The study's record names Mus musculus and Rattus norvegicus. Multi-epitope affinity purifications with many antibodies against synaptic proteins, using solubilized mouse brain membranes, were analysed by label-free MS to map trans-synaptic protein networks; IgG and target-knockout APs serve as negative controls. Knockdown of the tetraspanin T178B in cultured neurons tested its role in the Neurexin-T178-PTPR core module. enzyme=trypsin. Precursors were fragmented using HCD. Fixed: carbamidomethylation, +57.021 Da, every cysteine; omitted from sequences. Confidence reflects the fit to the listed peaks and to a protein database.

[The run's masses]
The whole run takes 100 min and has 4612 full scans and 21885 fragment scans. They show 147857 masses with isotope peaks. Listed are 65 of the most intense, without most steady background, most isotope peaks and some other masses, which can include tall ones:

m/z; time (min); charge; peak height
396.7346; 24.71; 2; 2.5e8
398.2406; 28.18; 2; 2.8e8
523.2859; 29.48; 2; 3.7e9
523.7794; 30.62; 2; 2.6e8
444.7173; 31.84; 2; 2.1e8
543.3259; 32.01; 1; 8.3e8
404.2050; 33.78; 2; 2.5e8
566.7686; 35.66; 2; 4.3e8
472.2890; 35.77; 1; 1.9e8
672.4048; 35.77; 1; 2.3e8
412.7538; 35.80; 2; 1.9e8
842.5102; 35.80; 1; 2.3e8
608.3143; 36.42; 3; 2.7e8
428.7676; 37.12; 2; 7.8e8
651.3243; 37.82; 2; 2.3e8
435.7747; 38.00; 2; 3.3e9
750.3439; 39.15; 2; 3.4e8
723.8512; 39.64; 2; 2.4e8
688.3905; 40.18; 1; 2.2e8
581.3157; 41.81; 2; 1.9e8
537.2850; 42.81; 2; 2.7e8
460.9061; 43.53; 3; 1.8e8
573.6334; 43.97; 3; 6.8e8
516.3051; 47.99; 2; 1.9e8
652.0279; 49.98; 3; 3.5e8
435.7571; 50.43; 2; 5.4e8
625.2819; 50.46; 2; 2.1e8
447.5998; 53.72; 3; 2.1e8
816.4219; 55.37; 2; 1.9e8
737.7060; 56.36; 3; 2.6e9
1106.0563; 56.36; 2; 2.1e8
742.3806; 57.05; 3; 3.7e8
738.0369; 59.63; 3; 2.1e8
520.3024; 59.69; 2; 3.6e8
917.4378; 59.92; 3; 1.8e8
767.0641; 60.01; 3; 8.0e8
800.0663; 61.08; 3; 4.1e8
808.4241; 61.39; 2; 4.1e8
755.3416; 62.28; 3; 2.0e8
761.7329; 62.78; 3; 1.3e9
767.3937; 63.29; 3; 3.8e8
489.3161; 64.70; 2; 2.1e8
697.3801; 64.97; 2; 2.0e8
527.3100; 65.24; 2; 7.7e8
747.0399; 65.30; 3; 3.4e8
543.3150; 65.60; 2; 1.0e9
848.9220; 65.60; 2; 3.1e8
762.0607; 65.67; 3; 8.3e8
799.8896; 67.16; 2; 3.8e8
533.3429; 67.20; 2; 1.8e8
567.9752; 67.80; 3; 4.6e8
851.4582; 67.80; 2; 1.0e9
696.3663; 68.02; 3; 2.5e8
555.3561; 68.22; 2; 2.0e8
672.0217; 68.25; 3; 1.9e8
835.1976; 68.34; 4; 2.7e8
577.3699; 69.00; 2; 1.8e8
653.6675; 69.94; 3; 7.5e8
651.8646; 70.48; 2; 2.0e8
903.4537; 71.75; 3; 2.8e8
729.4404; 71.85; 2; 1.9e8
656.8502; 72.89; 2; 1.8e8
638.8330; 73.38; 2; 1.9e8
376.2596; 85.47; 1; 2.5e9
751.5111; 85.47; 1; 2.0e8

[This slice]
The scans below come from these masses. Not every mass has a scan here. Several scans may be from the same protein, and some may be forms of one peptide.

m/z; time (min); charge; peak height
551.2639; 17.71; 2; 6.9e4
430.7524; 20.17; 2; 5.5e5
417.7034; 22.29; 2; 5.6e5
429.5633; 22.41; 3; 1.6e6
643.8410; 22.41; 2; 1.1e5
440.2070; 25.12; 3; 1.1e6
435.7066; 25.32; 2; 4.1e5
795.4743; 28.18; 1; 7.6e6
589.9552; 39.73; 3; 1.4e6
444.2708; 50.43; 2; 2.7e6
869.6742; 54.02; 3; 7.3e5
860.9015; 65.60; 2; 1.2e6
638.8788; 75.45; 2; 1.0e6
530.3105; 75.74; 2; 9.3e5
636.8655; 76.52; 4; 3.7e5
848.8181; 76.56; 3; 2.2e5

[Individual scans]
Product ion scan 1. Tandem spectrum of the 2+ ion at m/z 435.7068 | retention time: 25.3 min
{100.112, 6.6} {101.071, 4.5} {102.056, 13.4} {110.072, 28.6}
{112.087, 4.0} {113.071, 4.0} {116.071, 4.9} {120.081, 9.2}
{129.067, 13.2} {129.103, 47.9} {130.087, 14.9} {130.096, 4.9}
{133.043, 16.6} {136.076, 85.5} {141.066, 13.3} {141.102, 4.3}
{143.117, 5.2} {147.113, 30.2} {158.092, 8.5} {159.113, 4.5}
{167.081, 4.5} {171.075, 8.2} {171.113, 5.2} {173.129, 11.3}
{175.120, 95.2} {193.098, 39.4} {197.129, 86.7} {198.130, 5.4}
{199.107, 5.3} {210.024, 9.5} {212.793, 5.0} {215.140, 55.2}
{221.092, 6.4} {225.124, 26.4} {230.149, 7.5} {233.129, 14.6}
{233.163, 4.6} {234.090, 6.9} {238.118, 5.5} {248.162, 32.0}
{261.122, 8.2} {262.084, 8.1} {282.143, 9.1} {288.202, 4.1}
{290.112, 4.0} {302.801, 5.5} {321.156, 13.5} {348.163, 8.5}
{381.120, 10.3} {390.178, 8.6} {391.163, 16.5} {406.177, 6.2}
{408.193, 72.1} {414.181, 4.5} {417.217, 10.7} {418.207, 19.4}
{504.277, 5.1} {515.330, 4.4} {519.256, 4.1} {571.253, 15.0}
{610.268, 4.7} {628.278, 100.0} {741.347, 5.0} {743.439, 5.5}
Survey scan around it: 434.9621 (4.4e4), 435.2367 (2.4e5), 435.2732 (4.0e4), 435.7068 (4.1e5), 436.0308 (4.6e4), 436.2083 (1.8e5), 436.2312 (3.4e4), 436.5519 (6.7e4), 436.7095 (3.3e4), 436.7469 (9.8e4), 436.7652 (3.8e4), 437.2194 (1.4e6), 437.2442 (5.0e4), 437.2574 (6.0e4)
Ion assignments: y1 +K 147.113 | y2 +T 248.162 | y3 +C 408.193 | y4 +Y 571.253 | y5 +G 628.278 | y1-H2O 129.103 | y1-NH3 130.087 | y2-H2O 230.149 | y3-H2O 390.178 | y3-NH3 391.163 | y5-H2O 610.268 | b2-H2O 225.124 | b3-H2O 282.143 | a1 102.056 | a2 215.140 | LG-CO internal 143.117 | LG internal 171.113 | GY-CO internal 193.098 | GY internal 221.092 | CT-CO internal 234.090 | CT internal 262.084 | Imm-C(cam) 133.043 | Imm-Y 136.076
Plausible peptides:
#1 ELGYCTK | 99%
Source protein: Glycine receptor subunit alpha-2 (Glra2, Q7TNC8, Mus musculus)

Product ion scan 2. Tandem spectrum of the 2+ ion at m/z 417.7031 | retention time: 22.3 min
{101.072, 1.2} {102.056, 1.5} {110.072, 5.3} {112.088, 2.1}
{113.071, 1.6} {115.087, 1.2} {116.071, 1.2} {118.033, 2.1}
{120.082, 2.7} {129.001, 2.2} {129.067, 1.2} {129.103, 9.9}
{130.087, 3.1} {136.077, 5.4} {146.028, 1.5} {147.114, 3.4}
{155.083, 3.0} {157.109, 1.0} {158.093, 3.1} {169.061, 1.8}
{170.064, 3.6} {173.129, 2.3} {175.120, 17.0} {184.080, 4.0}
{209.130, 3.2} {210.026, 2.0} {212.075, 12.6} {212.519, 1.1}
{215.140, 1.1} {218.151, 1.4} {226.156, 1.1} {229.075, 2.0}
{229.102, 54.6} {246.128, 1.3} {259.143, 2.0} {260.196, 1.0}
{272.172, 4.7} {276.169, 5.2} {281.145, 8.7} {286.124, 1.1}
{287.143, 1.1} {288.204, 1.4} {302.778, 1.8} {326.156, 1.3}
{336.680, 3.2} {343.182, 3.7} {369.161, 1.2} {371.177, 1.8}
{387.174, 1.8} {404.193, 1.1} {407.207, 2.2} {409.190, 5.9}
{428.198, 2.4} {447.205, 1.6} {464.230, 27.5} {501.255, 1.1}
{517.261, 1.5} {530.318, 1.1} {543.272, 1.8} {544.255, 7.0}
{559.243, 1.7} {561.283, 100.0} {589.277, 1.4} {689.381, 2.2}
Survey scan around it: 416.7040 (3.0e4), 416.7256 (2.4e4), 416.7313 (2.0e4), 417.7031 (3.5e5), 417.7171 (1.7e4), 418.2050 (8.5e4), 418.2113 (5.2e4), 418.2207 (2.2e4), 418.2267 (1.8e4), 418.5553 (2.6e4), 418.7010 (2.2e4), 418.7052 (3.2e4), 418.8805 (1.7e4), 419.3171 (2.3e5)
Ion assignments: y1 +R 175.120 | y3 +TM 407.207 | y4 +G 464.230 | b2 +MP 229.102 | b4 +AA 371.177 | b5 +G 428.198 | y1-H2O 157.109 | y1-NH3 158.093 | y4-NH3 447.205 | y5-H2O 517.261 | y6-NH3 589.277 | y7-H2O²⁺ 343.182 | prec-NH3²⁺ 409.190 | Imm-R-NH3 112.088
Plausible peptides:
#1 MPAAGTMR | 45%
Source protein: Carbohydrate sulfotransferase (Chst8, B1WBV7, Rattus norvegicus), if the peptide is right

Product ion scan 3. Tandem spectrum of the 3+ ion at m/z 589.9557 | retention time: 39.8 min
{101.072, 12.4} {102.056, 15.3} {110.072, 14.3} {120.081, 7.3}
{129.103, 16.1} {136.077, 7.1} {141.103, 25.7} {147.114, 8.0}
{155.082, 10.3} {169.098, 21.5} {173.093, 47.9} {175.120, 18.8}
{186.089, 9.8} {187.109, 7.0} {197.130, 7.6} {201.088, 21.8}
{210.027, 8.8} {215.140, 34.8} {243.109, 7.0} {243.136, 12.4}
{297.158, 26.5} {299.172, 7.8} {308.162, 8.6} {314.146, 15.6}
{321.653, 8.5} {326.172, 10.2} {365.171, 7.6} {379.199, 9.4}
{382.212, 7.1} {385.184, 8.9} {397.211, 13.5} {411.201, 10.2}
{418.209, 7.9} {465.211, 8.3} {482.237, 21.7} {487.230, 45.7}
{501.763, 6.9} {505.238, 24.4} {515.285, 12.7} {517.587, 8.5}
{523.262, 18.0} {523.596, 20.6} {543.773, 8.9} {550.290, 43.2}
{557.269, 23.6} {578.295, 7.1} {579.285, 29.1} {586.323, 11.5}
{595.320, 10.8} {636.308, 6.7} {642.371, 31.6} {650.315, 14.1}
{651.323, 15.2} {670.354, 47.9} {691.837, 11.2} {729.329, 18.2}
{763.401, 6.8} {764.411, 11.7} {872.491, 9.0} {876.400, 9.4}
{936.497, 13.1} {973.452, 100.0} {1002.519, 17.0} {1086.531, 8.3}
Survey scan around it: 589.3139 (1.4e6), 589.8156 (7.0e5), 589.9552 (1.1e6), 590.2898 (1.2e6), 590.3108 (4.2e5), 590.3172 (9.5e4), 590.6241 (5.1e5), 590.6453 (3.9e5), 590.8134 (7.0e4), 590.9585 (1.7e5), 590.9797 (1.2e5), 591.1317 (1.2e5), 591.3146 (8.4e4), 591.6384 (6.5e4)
Ion assignments: y1 +R 175.120 | y4 +AGD 418.209 | y5 +S 505.238 | y6²⁺ +H 321.653 | y7 +S 729.329 | y7²⁺ 365.171 | y8 +F 876.400 | y9 +P 973.452 | y9²⁺ 487.230 | y10 +L 1086.531 | y10²⁺ 543.773 | y11²⁺ +A 579.285 | y12²⁺ +N 636.308 | y15³⁺ +PAQ 523.262 | b2 +AE 201.088 | y13-NH3²⁺ 691.837 | a2 173.093 | PAQ internal 297.158 | NAL internal 299.172 | AQN internal 314.146 | AQNA internal 385.184 | PAQN internal 411.201 | PAQNA internal 482.237 | PAQNAL internal 595.320 | Imm-Q 101.072 | Imm-E 102.056 | Imm-H 110.072 | Imm-F 120.081 | y15³⁺ iso1 523.596
Plausible peptides:
#1 AEPAQNALPFSHSAGDR | 99%
Source protein: Homer protein homolog 1 (Homer1, Q9Z214, Rattus norvegicus)

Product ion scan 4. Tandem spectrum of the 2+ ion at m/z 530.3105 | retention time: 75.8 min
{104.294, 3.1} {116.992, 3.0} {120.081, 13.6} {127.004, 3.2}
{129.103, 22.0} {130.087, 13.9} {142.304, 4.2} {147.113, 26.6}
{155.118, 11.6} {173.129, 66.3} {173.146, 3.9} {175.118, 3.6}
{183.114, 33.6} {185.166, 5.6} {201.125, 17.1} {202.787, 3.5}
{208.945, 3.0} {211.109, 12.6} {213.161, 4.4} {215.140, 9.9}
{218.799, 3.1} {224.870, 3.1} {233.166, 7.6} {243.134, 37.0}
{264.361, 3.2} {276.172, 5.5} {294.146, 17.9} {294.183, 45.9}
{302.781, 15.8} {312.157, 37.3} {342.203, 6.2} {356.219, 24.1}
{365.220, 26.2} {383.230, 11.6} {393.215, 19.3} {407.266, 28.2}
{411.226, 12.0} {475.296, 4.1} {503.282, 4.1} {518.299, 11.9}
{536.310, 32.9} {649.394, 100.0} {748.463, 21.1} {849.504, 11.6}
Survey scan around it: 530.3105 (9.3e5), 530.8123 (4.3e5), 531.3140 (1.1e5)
Ion assignments: y1 +K 147.113 | y2 +F 294.183 | y3 +L 407.266 | y4 +E 536.310 | y5 +L 649.394 | y6 +V 748.463 | y7 +T 849.504 | b2 +[-17.0265]-QV 211.109 | b3 +T 312.157 | b4 +V 411.226 | y1-H2O 129.103 | y1-NH3 130.087 | y2-H2O 276.172 | y4-H2O 518.299 | b3-H2O 294.146 | b4-H2O 393.215 | a2 183.114 | a4 383.230 | VT-CO internal 173.129 | VL-CO internal 185.166 | VT internal 201.125 | VL internal 213.161 | LE-CO internal 215.140 | LE internal 243.134 | VLE internal 342.203 | LEL internal 356.219 | Imm-F 120.081
Plausible peptides:
#1 [-17.0265]-QVTVLELFK | 99%
Source protein: Solute carrier family 2, facilitated glucose transporter member 3 (Slc2a3, Q07647, Rattus norvegicus)

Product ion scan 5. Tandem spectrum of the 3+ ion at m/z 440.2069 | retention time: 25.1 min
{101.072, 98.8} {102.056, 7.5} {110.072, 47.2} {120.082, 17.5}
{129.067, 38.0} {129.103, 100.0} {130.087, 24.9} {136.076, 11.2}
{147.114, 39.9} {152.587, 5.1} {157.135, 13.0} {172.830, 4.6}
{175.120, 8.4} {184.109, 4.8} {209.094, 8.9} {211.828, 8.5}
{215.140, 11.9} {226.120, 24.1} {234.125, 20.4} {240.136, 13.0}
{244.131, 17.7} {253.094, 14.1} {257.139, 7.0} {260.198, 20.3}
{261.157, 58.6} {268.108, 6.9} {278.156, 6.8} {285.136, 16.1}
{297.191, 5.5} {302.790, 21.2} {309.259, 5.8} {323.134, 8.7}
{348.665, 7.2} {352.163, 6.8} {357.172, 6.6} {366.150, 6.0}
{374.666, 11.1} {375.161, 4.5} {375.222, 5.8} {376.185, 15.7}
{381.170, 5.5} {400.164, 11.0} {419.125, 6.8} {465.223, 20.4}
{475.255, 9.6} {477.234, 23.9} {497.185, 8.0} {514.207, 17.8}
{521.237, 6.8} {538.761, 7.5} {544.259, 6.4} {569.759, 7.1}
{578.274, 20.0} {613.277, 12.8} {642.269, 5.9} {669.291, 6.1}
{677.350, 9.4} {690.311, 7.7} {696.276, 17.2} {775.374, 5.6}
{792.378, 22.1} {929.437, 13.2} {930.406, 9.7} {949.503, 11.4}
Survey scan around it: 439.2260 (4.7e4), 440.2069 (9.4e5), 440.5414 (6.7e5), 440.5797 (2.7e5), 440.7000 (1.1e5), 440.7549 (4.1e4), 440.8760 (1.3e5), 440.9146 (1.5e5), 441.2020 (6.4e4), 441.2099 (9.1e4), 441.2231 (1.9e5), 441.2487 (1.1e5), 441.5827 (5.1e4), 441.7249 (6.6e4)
Ion assignments: y1 +K 147.114 | y2 +N 261.157 | y3 +D 376.185 | y4 +T 477.234 | y6 +VT 677.350 | y7 +D 792.378 | y8 +H 929.437 | y8²⁺ 465.223 | y9²⁺ +F 538.761 | b2 +GA 129.067 | b6 642.269 | y1-H2O 129.103 | y1-NH3 130.087 | y2-NH3 244.131 | a2 101.072 | HD internal 253.094 | FH-CO internal 257.139 | FH internal 285.136 | HDV internal 352.163 | FHD internal 400.164 | NFHD internal 514.207 | Imm-H 110.072 | Imm-F 120.082
Plausible peptides:
#1 GANFHDVTTDNK | 99%
Source protein: Glycine receptor subunit alpha-2 (Glra2, Q7TNC8, Mus musculus)

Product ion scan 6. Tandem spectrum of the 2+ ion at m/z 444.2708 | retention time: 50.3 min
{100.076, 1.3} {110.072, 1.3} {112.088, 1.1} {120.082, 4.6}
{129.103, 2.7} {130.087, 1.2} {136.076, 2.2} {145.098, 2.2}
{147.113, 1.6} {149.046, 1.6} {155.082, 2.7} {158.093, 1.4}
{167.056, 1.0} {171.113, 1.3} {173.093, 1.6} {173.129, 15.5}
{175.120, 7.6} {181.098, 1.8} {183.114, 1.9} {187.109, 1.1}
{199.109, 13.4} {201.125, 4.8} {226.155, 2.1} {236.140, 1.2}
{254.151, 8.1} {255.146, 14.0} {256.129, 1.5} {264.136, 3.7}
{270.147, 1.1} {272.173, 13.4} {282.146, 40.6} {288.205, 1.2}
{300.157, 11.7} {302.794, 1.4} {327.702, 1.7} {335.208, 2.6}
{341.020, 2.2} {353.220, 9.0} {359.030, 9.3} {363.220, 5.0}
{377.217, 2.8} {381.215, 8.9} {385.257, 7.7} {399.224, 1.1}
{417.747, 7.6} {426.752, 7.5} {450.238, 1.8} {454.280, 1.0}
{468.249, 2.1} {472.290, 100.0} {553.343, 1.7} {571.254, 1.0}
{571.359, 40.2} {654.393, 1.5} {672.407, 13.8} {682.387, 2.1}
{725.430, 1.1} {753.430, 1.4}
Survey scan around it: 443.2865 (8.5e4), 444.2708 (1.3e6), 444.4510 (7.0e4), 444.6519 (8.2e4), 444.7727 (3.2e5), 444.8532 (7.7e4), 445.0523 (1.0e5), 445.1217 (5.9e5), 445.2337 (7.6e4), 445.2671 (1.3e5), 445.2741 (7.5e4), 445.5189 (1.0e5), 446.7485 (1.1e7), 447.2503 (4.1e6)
Ion assignments: y1 +R 175.120 | y2 +L 288.205 | y3 +P 385.257 | y5 +SV 571.359 | y6 +T 672.407 | y1-NH3 158.093 | y5-H2O 553.343 | y6-H2O 654.393 | y6-H2O²⁺ 327.702 | b2-NH3 199.109 | b3-NH3 300.157 | Imm-R-NH3 112.088
Plausible peptides:
#1 KSTSVPLR | 20%
#2 KTSSVPLR | 15%

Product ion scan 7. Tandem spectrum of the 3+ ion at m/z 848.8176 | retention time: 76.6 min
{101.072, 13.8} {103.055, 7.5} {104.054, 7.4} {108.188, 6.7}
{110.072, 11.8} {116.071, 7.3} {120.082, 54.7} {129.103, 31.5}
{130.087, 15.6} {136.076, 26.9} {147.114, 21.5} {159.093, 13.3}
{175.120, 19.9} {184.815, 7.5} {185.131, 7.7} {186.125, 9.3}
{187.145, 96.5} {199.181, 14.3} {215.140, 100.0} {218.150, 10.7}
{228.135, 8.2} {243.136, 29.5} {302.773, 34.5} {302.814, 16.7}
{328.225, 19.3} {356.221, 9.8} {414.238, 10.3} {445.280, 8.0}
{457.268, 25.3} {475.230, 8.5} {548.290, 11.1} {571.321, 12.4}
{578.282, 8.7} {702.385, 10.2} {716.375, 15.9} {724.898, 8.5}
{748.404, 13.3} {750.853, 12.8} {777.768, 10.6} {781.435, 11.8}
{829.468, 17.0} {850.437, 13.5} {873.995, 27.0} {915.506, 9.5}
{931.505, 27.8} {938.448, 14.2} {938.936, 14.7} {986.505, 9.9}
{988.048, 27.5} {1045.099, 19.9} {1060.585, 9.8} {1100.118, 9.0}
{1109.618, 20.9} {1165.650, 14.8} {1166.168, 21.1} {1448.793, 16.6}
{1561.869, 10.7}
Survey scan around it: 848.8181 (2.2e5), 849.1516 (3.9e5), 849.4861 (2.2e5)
Ion assignments: y1 +K 147.114 | y2 +A 218.150 | y4 +NL 445.280 | y12 1448.793 | y12²⁺ 724.898 | y13 +I 1561.869 | y13²⁺ 781.435 | y15²⁺ +GK 873.995 | y16²⁺ +D 931.505 | y17²⁺ +L 988.048 | y20²⁺ +LEI 1165.650 | b2 +TL 215.140 | b3 +L 328.225 | b4 +E 457.268 | y1-H2O 129.103 | y1-NH3 130.087 | y12-NH3²⁺ 716.375 | y19-H2O²⁺ 1100.118 | a2 187.145 | LA internal 185.131 | GK internal 186.125 | NL internal 228.135 | LE internal 243.136 | LLE internal 356.221 | LDGK internal 414.238 | Imm-F 120.082
Plausible peptides:
#1 TLLEILDGKIFELTELRDNLAK | 99%
Source protein: Homer protein homolog 1 (Homer1, Q9Z214, Rattus norvegicus)

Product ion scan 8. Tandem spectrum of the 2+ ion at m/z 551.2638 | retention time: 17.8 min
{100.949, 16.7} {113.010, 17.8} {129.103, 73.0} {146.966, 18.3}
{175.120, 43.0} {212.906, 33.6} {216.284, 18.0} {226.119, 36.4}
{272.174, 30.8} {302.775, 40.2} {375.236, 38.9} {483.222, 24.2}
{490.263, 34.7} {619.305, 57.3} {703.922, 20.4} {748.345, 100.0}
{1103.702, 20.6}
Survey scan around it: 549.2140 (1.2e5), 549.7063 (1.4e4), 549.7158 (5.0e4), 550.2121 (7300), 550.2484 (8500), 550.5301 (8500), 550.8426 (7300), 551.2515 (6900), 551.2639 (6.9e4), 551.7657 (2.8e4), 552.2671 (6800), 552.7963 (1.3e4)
Ion assignments: y1 +R 175.120 | y3 +VT 375.236 | y4 +D 490.263 | y5 +E 619.305 | y6 +E 748.345 | b4 483.222
Plausible peptides:
#1 [-17.0265]-QNKEEDVTR | 99%
Source protein: Glycine receptor subunit alpha-2 (Glra2, Q7TNC8, Mus musculus)

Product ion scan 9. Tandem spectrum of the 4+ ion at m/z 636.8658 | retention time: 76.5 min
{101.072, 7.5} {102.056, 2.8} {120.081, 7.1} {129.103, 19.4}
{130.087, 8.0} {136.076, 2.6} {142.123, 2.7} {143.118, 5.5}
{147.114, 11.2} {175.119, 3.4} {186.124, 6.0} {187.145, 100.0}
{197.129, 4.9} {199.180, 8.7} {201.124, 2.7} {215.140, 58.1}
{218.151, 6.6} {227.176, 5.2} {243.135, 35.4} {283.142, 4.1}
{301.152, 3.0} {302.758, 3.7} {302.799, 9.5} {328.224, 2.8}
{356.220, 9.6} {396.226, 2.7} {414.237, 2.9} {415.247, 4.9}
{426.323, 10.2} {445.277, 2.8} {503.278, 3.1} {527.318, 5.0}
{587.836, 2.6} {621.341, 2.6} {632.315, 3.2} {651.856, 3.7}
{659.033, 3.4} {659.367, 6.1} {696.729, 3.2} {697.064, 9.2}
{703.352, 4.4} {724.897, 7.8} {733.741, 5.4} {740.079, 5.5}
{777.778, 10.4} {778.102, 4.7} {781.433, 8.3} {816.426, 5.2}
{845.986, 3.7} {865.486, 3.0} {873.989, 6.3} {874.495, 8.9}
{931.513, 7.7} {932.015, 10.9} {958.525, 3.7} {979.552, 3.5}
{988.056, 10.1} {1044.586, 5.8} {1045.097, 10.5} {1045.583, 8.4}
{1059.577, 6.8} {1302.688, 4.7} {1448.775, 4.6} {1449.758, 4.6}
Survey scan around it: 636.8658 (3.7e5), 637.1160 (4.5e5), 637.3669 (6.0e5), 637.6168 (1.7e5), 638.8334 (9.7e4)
Same neutral mass as scan 7, in a different charge state and at about the same time. Shared peaks include that scan's y2, y4, y12, y12²⁺, y13²⁺, y15²⁺, y16²⁺ and y17²⁺.
Ion assignments: y1 +K 147.114 | y2 +A 218.151 | y4 +NL 445.277 | y7²⁺ +LRD 415.247 | y8 +E 958.525 | y9 +T 1059.577 | y12 +FEL 1448.775 | y12²⁺ 724.897 | y13²⁺ +I 781.433 | y15²⁺ +GK 873.989 | y16²⁺ +D 931.513 | y16³⁺ 621.341 | y17²⁺ +L 988.056 | y17³⁺ 659.033 | y18²⁺ +I 1044.586 | y18³⁺ 696.729 | b2 +TL 215.140 | b3 +L 328.224 | y1-H2O 129.103 | y1-NH3 130.087 | y2-NH3 201.124 | y15-NH3²⁺ 865.486 | y17-NH3²⁺ 979.552 | b2-H2O 197.129 | a2 187.145 | GK internal 186.124 | LL-CO internal 199.180 | LL internal 227.176 | LE internal 243.135 | DGK internal 301.152 | LLE internal 356.220 | LDGK internal 414.237 | Imm-E 102.056 | Imm-F 120.081 | y17³⁺ iso1 659.367 | y15²⁺ iso1 874.495 | y16²⁺ iso1 932.015 | y18²⁺ iso1 1045.097
Plausible peptides:
#1 TLLEILDGKIFELTELRDNLAK | 99%
Source protein: Homer protein homolog 1 (Homer1, Q9Z214, Rattus norvegicus)

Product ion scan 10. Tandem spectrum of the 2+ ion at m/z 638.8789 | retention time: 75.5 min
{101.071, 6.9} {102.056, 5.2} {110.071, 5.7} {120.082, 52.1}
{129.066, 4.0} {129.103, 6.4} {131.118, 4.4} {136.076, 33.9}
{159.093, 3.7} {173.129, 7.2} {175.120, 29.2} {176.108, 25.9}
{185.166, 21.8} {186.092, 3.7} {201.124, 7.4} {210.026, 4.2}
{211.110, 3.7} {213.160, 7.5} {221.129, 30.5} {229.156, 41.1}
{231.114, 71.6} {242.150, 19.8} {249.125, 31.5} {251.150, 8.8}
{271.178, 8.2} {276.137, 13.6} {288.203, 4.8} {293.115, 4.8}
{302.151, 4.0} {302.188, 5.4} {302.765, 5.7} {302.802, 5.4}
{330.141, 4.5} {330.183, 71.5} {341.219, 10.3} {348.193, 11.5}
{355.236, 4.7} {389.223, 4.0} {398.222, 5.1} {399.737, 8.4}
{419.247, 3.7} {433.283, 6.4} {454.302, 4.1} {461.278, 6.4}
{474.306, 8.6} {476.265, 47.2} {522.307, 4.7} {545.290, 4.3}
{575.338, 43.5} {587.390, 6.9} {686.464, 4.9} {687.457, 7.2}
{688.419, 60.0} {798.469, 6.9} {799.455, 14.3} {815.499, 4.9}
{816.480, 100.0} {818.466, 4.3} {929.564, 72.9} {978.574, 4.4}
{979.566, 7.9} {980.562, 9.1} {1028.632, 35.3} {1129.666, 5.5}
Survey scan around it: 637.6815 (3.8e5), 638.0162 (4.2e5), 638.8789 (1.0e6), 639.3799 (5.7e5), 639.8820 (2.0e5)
Ion assignments: y1 +R 175.120 | y2 +L 288.203 | y3 +M 419.247 | y4 +G 476.265 | y5 +V 575.338 | y6 +L 688.419 | y7 +Q 816.480 | y8 +I 929.564 | y9 +V 1028.632 | b2 +FT 249.125 | b3 +V 348.193 | b4 +I 461.278 | y2-NH3 271.178 | y7-NH3 799.455 | b2-H2O 231.114 | b3-H2O 330.183 | a2 221.129 | a4 433.283 | TV-CO internal 173.129 | VI-CO internal 185.166 | TV internal 201.124 | VI internal 213.160 | IQ internal 242.150 | VIQ internal 341.219 | IQL internal 355.236 | VIQL internal 454.302 | Imm-Q 101.071 | Imm-F 120.082
Plausible peptides:
#1 FTVIQLVGMLR | 99%
Source protein: Ephrin type-A receptor 4 (Epha4, Q03137, Mus musculus) (or a close relative)

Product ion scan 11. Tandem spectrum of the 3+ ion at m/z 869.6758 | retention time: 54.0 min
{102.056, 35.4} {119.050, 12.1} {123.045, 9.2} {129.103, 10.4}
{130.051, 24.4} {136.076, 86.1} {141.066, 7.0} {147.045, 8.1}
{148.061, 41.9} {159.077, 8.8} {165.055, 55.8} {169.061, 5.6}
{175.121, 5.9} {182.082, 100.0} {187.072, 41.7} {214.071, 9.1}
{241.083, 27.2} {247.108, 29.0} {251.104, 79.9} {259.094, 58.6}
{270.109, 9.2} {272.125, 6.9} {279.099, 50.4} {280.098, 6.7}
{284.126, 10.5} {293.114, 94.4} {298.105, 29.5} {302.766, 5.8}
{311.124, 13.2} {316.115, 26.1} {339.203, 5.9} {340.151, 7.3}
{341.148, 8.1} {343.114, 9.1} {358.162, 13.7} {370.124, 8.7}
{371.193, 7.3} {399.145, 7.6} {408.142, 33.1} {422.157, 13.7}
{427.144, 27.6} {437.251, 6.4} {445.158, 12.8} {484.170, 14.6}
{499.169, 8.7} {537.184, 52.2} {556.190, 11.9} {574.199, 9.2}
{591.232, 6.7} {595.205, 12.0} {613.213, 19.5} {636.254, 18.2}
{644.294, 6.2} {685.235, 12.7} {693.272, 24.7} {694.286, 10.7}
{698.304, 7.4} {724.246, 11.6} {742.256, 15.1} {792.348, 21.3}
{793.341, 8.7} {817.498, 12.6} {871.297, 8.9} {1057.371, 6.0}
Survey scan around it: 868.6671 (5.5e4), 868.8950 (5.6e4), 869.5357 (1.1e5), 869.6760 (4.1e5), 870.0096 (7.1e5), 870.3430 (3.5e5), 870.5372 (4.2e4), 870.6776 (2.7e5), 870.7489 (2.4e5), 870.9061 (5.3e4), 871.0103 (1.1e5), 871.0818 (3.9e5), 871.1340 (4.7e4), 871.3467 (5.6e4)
Ion assignments: none
Plausible peptides: unknown

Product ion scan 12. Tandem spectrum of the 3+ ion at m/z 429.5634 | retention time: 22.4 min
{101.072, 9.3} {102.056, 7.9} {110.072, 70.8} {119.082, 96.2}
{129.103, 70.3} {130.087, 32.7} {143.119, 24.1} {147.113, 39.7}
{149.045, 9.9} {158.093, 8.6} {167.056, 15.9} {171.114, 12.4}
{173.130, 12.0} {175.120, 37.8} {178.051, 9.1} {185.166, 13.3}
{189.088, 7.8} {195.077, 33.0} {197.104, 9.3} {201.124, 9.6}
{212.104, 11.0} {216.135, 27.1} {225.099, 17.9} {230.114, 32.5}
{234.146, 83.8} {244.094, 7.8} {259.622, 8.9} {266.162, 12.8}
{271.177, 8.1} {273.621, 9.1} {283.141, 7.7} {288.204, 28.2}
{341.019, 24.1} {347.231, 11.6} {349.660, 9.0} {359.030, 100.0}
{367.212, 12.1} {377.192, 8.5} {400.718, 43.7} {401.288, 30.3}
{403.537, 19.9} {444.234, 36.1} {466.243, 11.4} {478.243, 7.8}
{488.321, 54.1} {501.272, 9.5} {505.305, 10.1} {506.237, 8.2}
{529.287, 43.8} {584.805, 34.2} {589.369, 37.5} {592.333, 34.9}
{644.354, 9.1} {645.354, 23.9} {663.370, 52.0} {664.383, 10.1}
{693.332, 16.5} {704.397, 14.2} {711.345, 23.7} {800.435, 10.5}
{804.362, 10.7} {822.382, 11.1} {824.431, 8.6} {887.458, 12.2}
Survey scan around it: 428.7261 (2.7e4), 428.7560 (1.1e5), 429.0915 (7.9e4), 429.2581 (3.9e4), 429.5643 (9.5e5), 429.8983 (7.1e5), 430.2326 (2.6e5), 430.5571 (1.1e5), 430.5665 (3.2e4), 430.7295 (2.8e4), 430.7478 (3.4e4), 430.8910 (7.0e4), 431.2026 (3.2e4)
Ion assignments: y1 +K 147.113 | y2 +S 234.146 | y3 +I 347.231 | y5 +SA 505.305 | y6 +S 592.333 | y7 +A 663.370 | y8 +H 800.435 | y8²⁺ 400.718 | y9 +S 887.458 | y9²⁺ 444.234 | y11²⁺ +GL 529.287 | b2 +TQ 230.114 | y1-H2O 129.103 | y1-NH3 130.087 | y2-H2O 216.135 | y4-NH3²⁺ 201.124 | y7-H2O 645.354 | y12-NH3²⁺ 584.805 | b2-H2O 212.104 | GL-CO internal 143.119 | GL internal 171.114 | SH-CO internal 197.104 | SH internal 225.099 | Imm-Q 101.072 | Imm-H 110.072
Plausible peptides:
#1 TQGLSHASSAISK | 99%
Source protein: Homer protein homolog 1 (Homer1, Q9Z214, Rattus norvegicus)

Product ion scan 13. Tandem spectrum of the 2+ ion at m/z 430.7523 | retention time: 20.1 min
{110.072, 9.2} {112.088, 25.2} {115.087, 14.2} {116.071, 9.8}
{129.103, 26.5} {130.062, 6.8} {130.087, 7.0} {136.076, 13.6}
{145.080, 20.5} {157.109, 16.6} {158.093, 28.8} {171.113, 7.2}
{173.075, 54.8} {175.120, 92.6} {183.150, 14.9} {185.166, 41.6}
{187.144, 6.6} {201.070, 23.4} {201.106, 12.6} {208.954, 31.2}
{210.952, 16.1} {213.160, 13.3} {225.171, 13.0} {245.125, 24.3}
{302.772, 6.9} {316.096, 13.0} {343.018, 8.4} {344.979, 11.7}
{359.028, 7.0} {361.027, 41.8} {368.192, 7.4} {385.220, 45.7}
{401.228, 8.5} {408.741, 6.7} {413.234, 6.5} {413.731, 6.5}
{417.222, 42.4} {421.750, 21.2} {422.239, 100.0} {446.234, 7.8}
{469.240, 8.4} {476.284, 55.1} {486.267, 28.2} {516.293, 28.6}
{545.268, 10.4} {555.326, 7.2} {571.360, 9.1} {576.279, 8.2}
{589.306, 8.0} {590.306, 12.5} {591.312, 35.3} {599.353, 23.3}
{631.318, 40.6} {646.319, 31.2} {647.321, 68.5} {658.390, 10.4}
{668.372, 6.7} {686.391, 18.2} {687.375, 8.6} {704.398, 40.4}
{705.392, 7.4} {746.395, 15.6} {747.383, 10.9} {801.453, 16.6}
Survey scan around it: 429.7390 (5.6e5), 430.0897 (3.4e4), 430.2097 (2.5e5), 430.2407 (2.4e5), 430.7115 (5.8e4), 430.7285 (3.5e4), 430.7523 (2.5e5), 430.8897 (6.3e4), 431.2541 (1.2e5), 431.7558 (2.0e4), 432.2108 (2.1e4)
Ion assignments: y1 +R 175.120 | y4 +TIS 476.284 | y5 +D 591.312 | y6 +I 704.398 | b3 +RID 385.220 | b4 +T 486.267 | b5 +I 599.353 | b6 +S 686.391 | y1-H2O 157.109 | y1-NH3 158.093 | y2-NH3 245.125 | y6-NH3 687.375 | b3-NH3 368.192 | b4-NH3 469.240 | b6-H2O 668.372 | a5 571.360 | a6 658.390 | prec-H2O²⁺ 421.750 | prec-NH3²⁺ 422.239 | Imm-R-NH3 112.088
Plausible peptides:
#1 RIDTISR | 99%
Source protein: Glycine receptor subunit alpha-2 (Glra2, Q7TNC8, Mus musculus) (or a close relative)

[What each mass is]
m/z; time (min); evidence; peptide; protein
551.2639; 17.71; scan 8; [-17.0265]-QNKEEDVTR; Glra2
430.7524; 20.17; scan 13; RIDTISR; Glra2 (or a close relative)
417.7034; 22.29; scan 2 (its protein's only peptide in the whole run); MPAAGTMR (only a guess); Chst8, if the peptide is right (rests on one peptide)
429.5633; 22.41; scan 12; TQGLSHASSAISK; Homer1
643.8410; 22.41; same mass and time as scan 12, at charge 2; TQGLSHASSAISK; Homer1
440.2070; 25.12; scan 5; GANFHDVTTDNK; Glra2
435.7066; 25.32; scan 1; ELGYCTK; Glra2
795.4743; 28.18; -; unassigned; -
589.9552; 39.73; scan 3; AEPAQNALPFSHSAGDR; Homer1
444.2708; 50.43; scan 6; KSTSVPLR (only a guess); -
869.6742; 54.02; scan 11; unassigned; -
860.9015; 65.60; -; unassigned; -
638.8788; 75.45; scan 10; FTVIQLVGMLR; Epha4 (or a close relative)
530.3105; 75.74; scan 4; [-17.0265]-QVTVLELFK; Slc2a3
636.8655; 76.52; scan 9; TLLEILDGKIFELTELRDNLAK; Homer1
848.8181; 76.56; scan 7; TLLEILDGKIFELTELRDNLAK; Homer1

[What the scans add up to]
- Scans 1, 5, 8 and 13: 4 peptides of Glycine receptor subunit alpha-2 (Glra2, Q7TNC8, Mus musculus). These scans cover residues 139-150, 228-234, 358-366 and 417-423 of its 452 residues. 1 of the peptides could also come from a close relative.
- Scans 3, 7, 9 and 12: 3 peptides of Homer protein homolog 1 (Homer1, Q9Z214, Rattus norvegicus). These scans cover residues 164-193 and 340-361 of its 366 residues.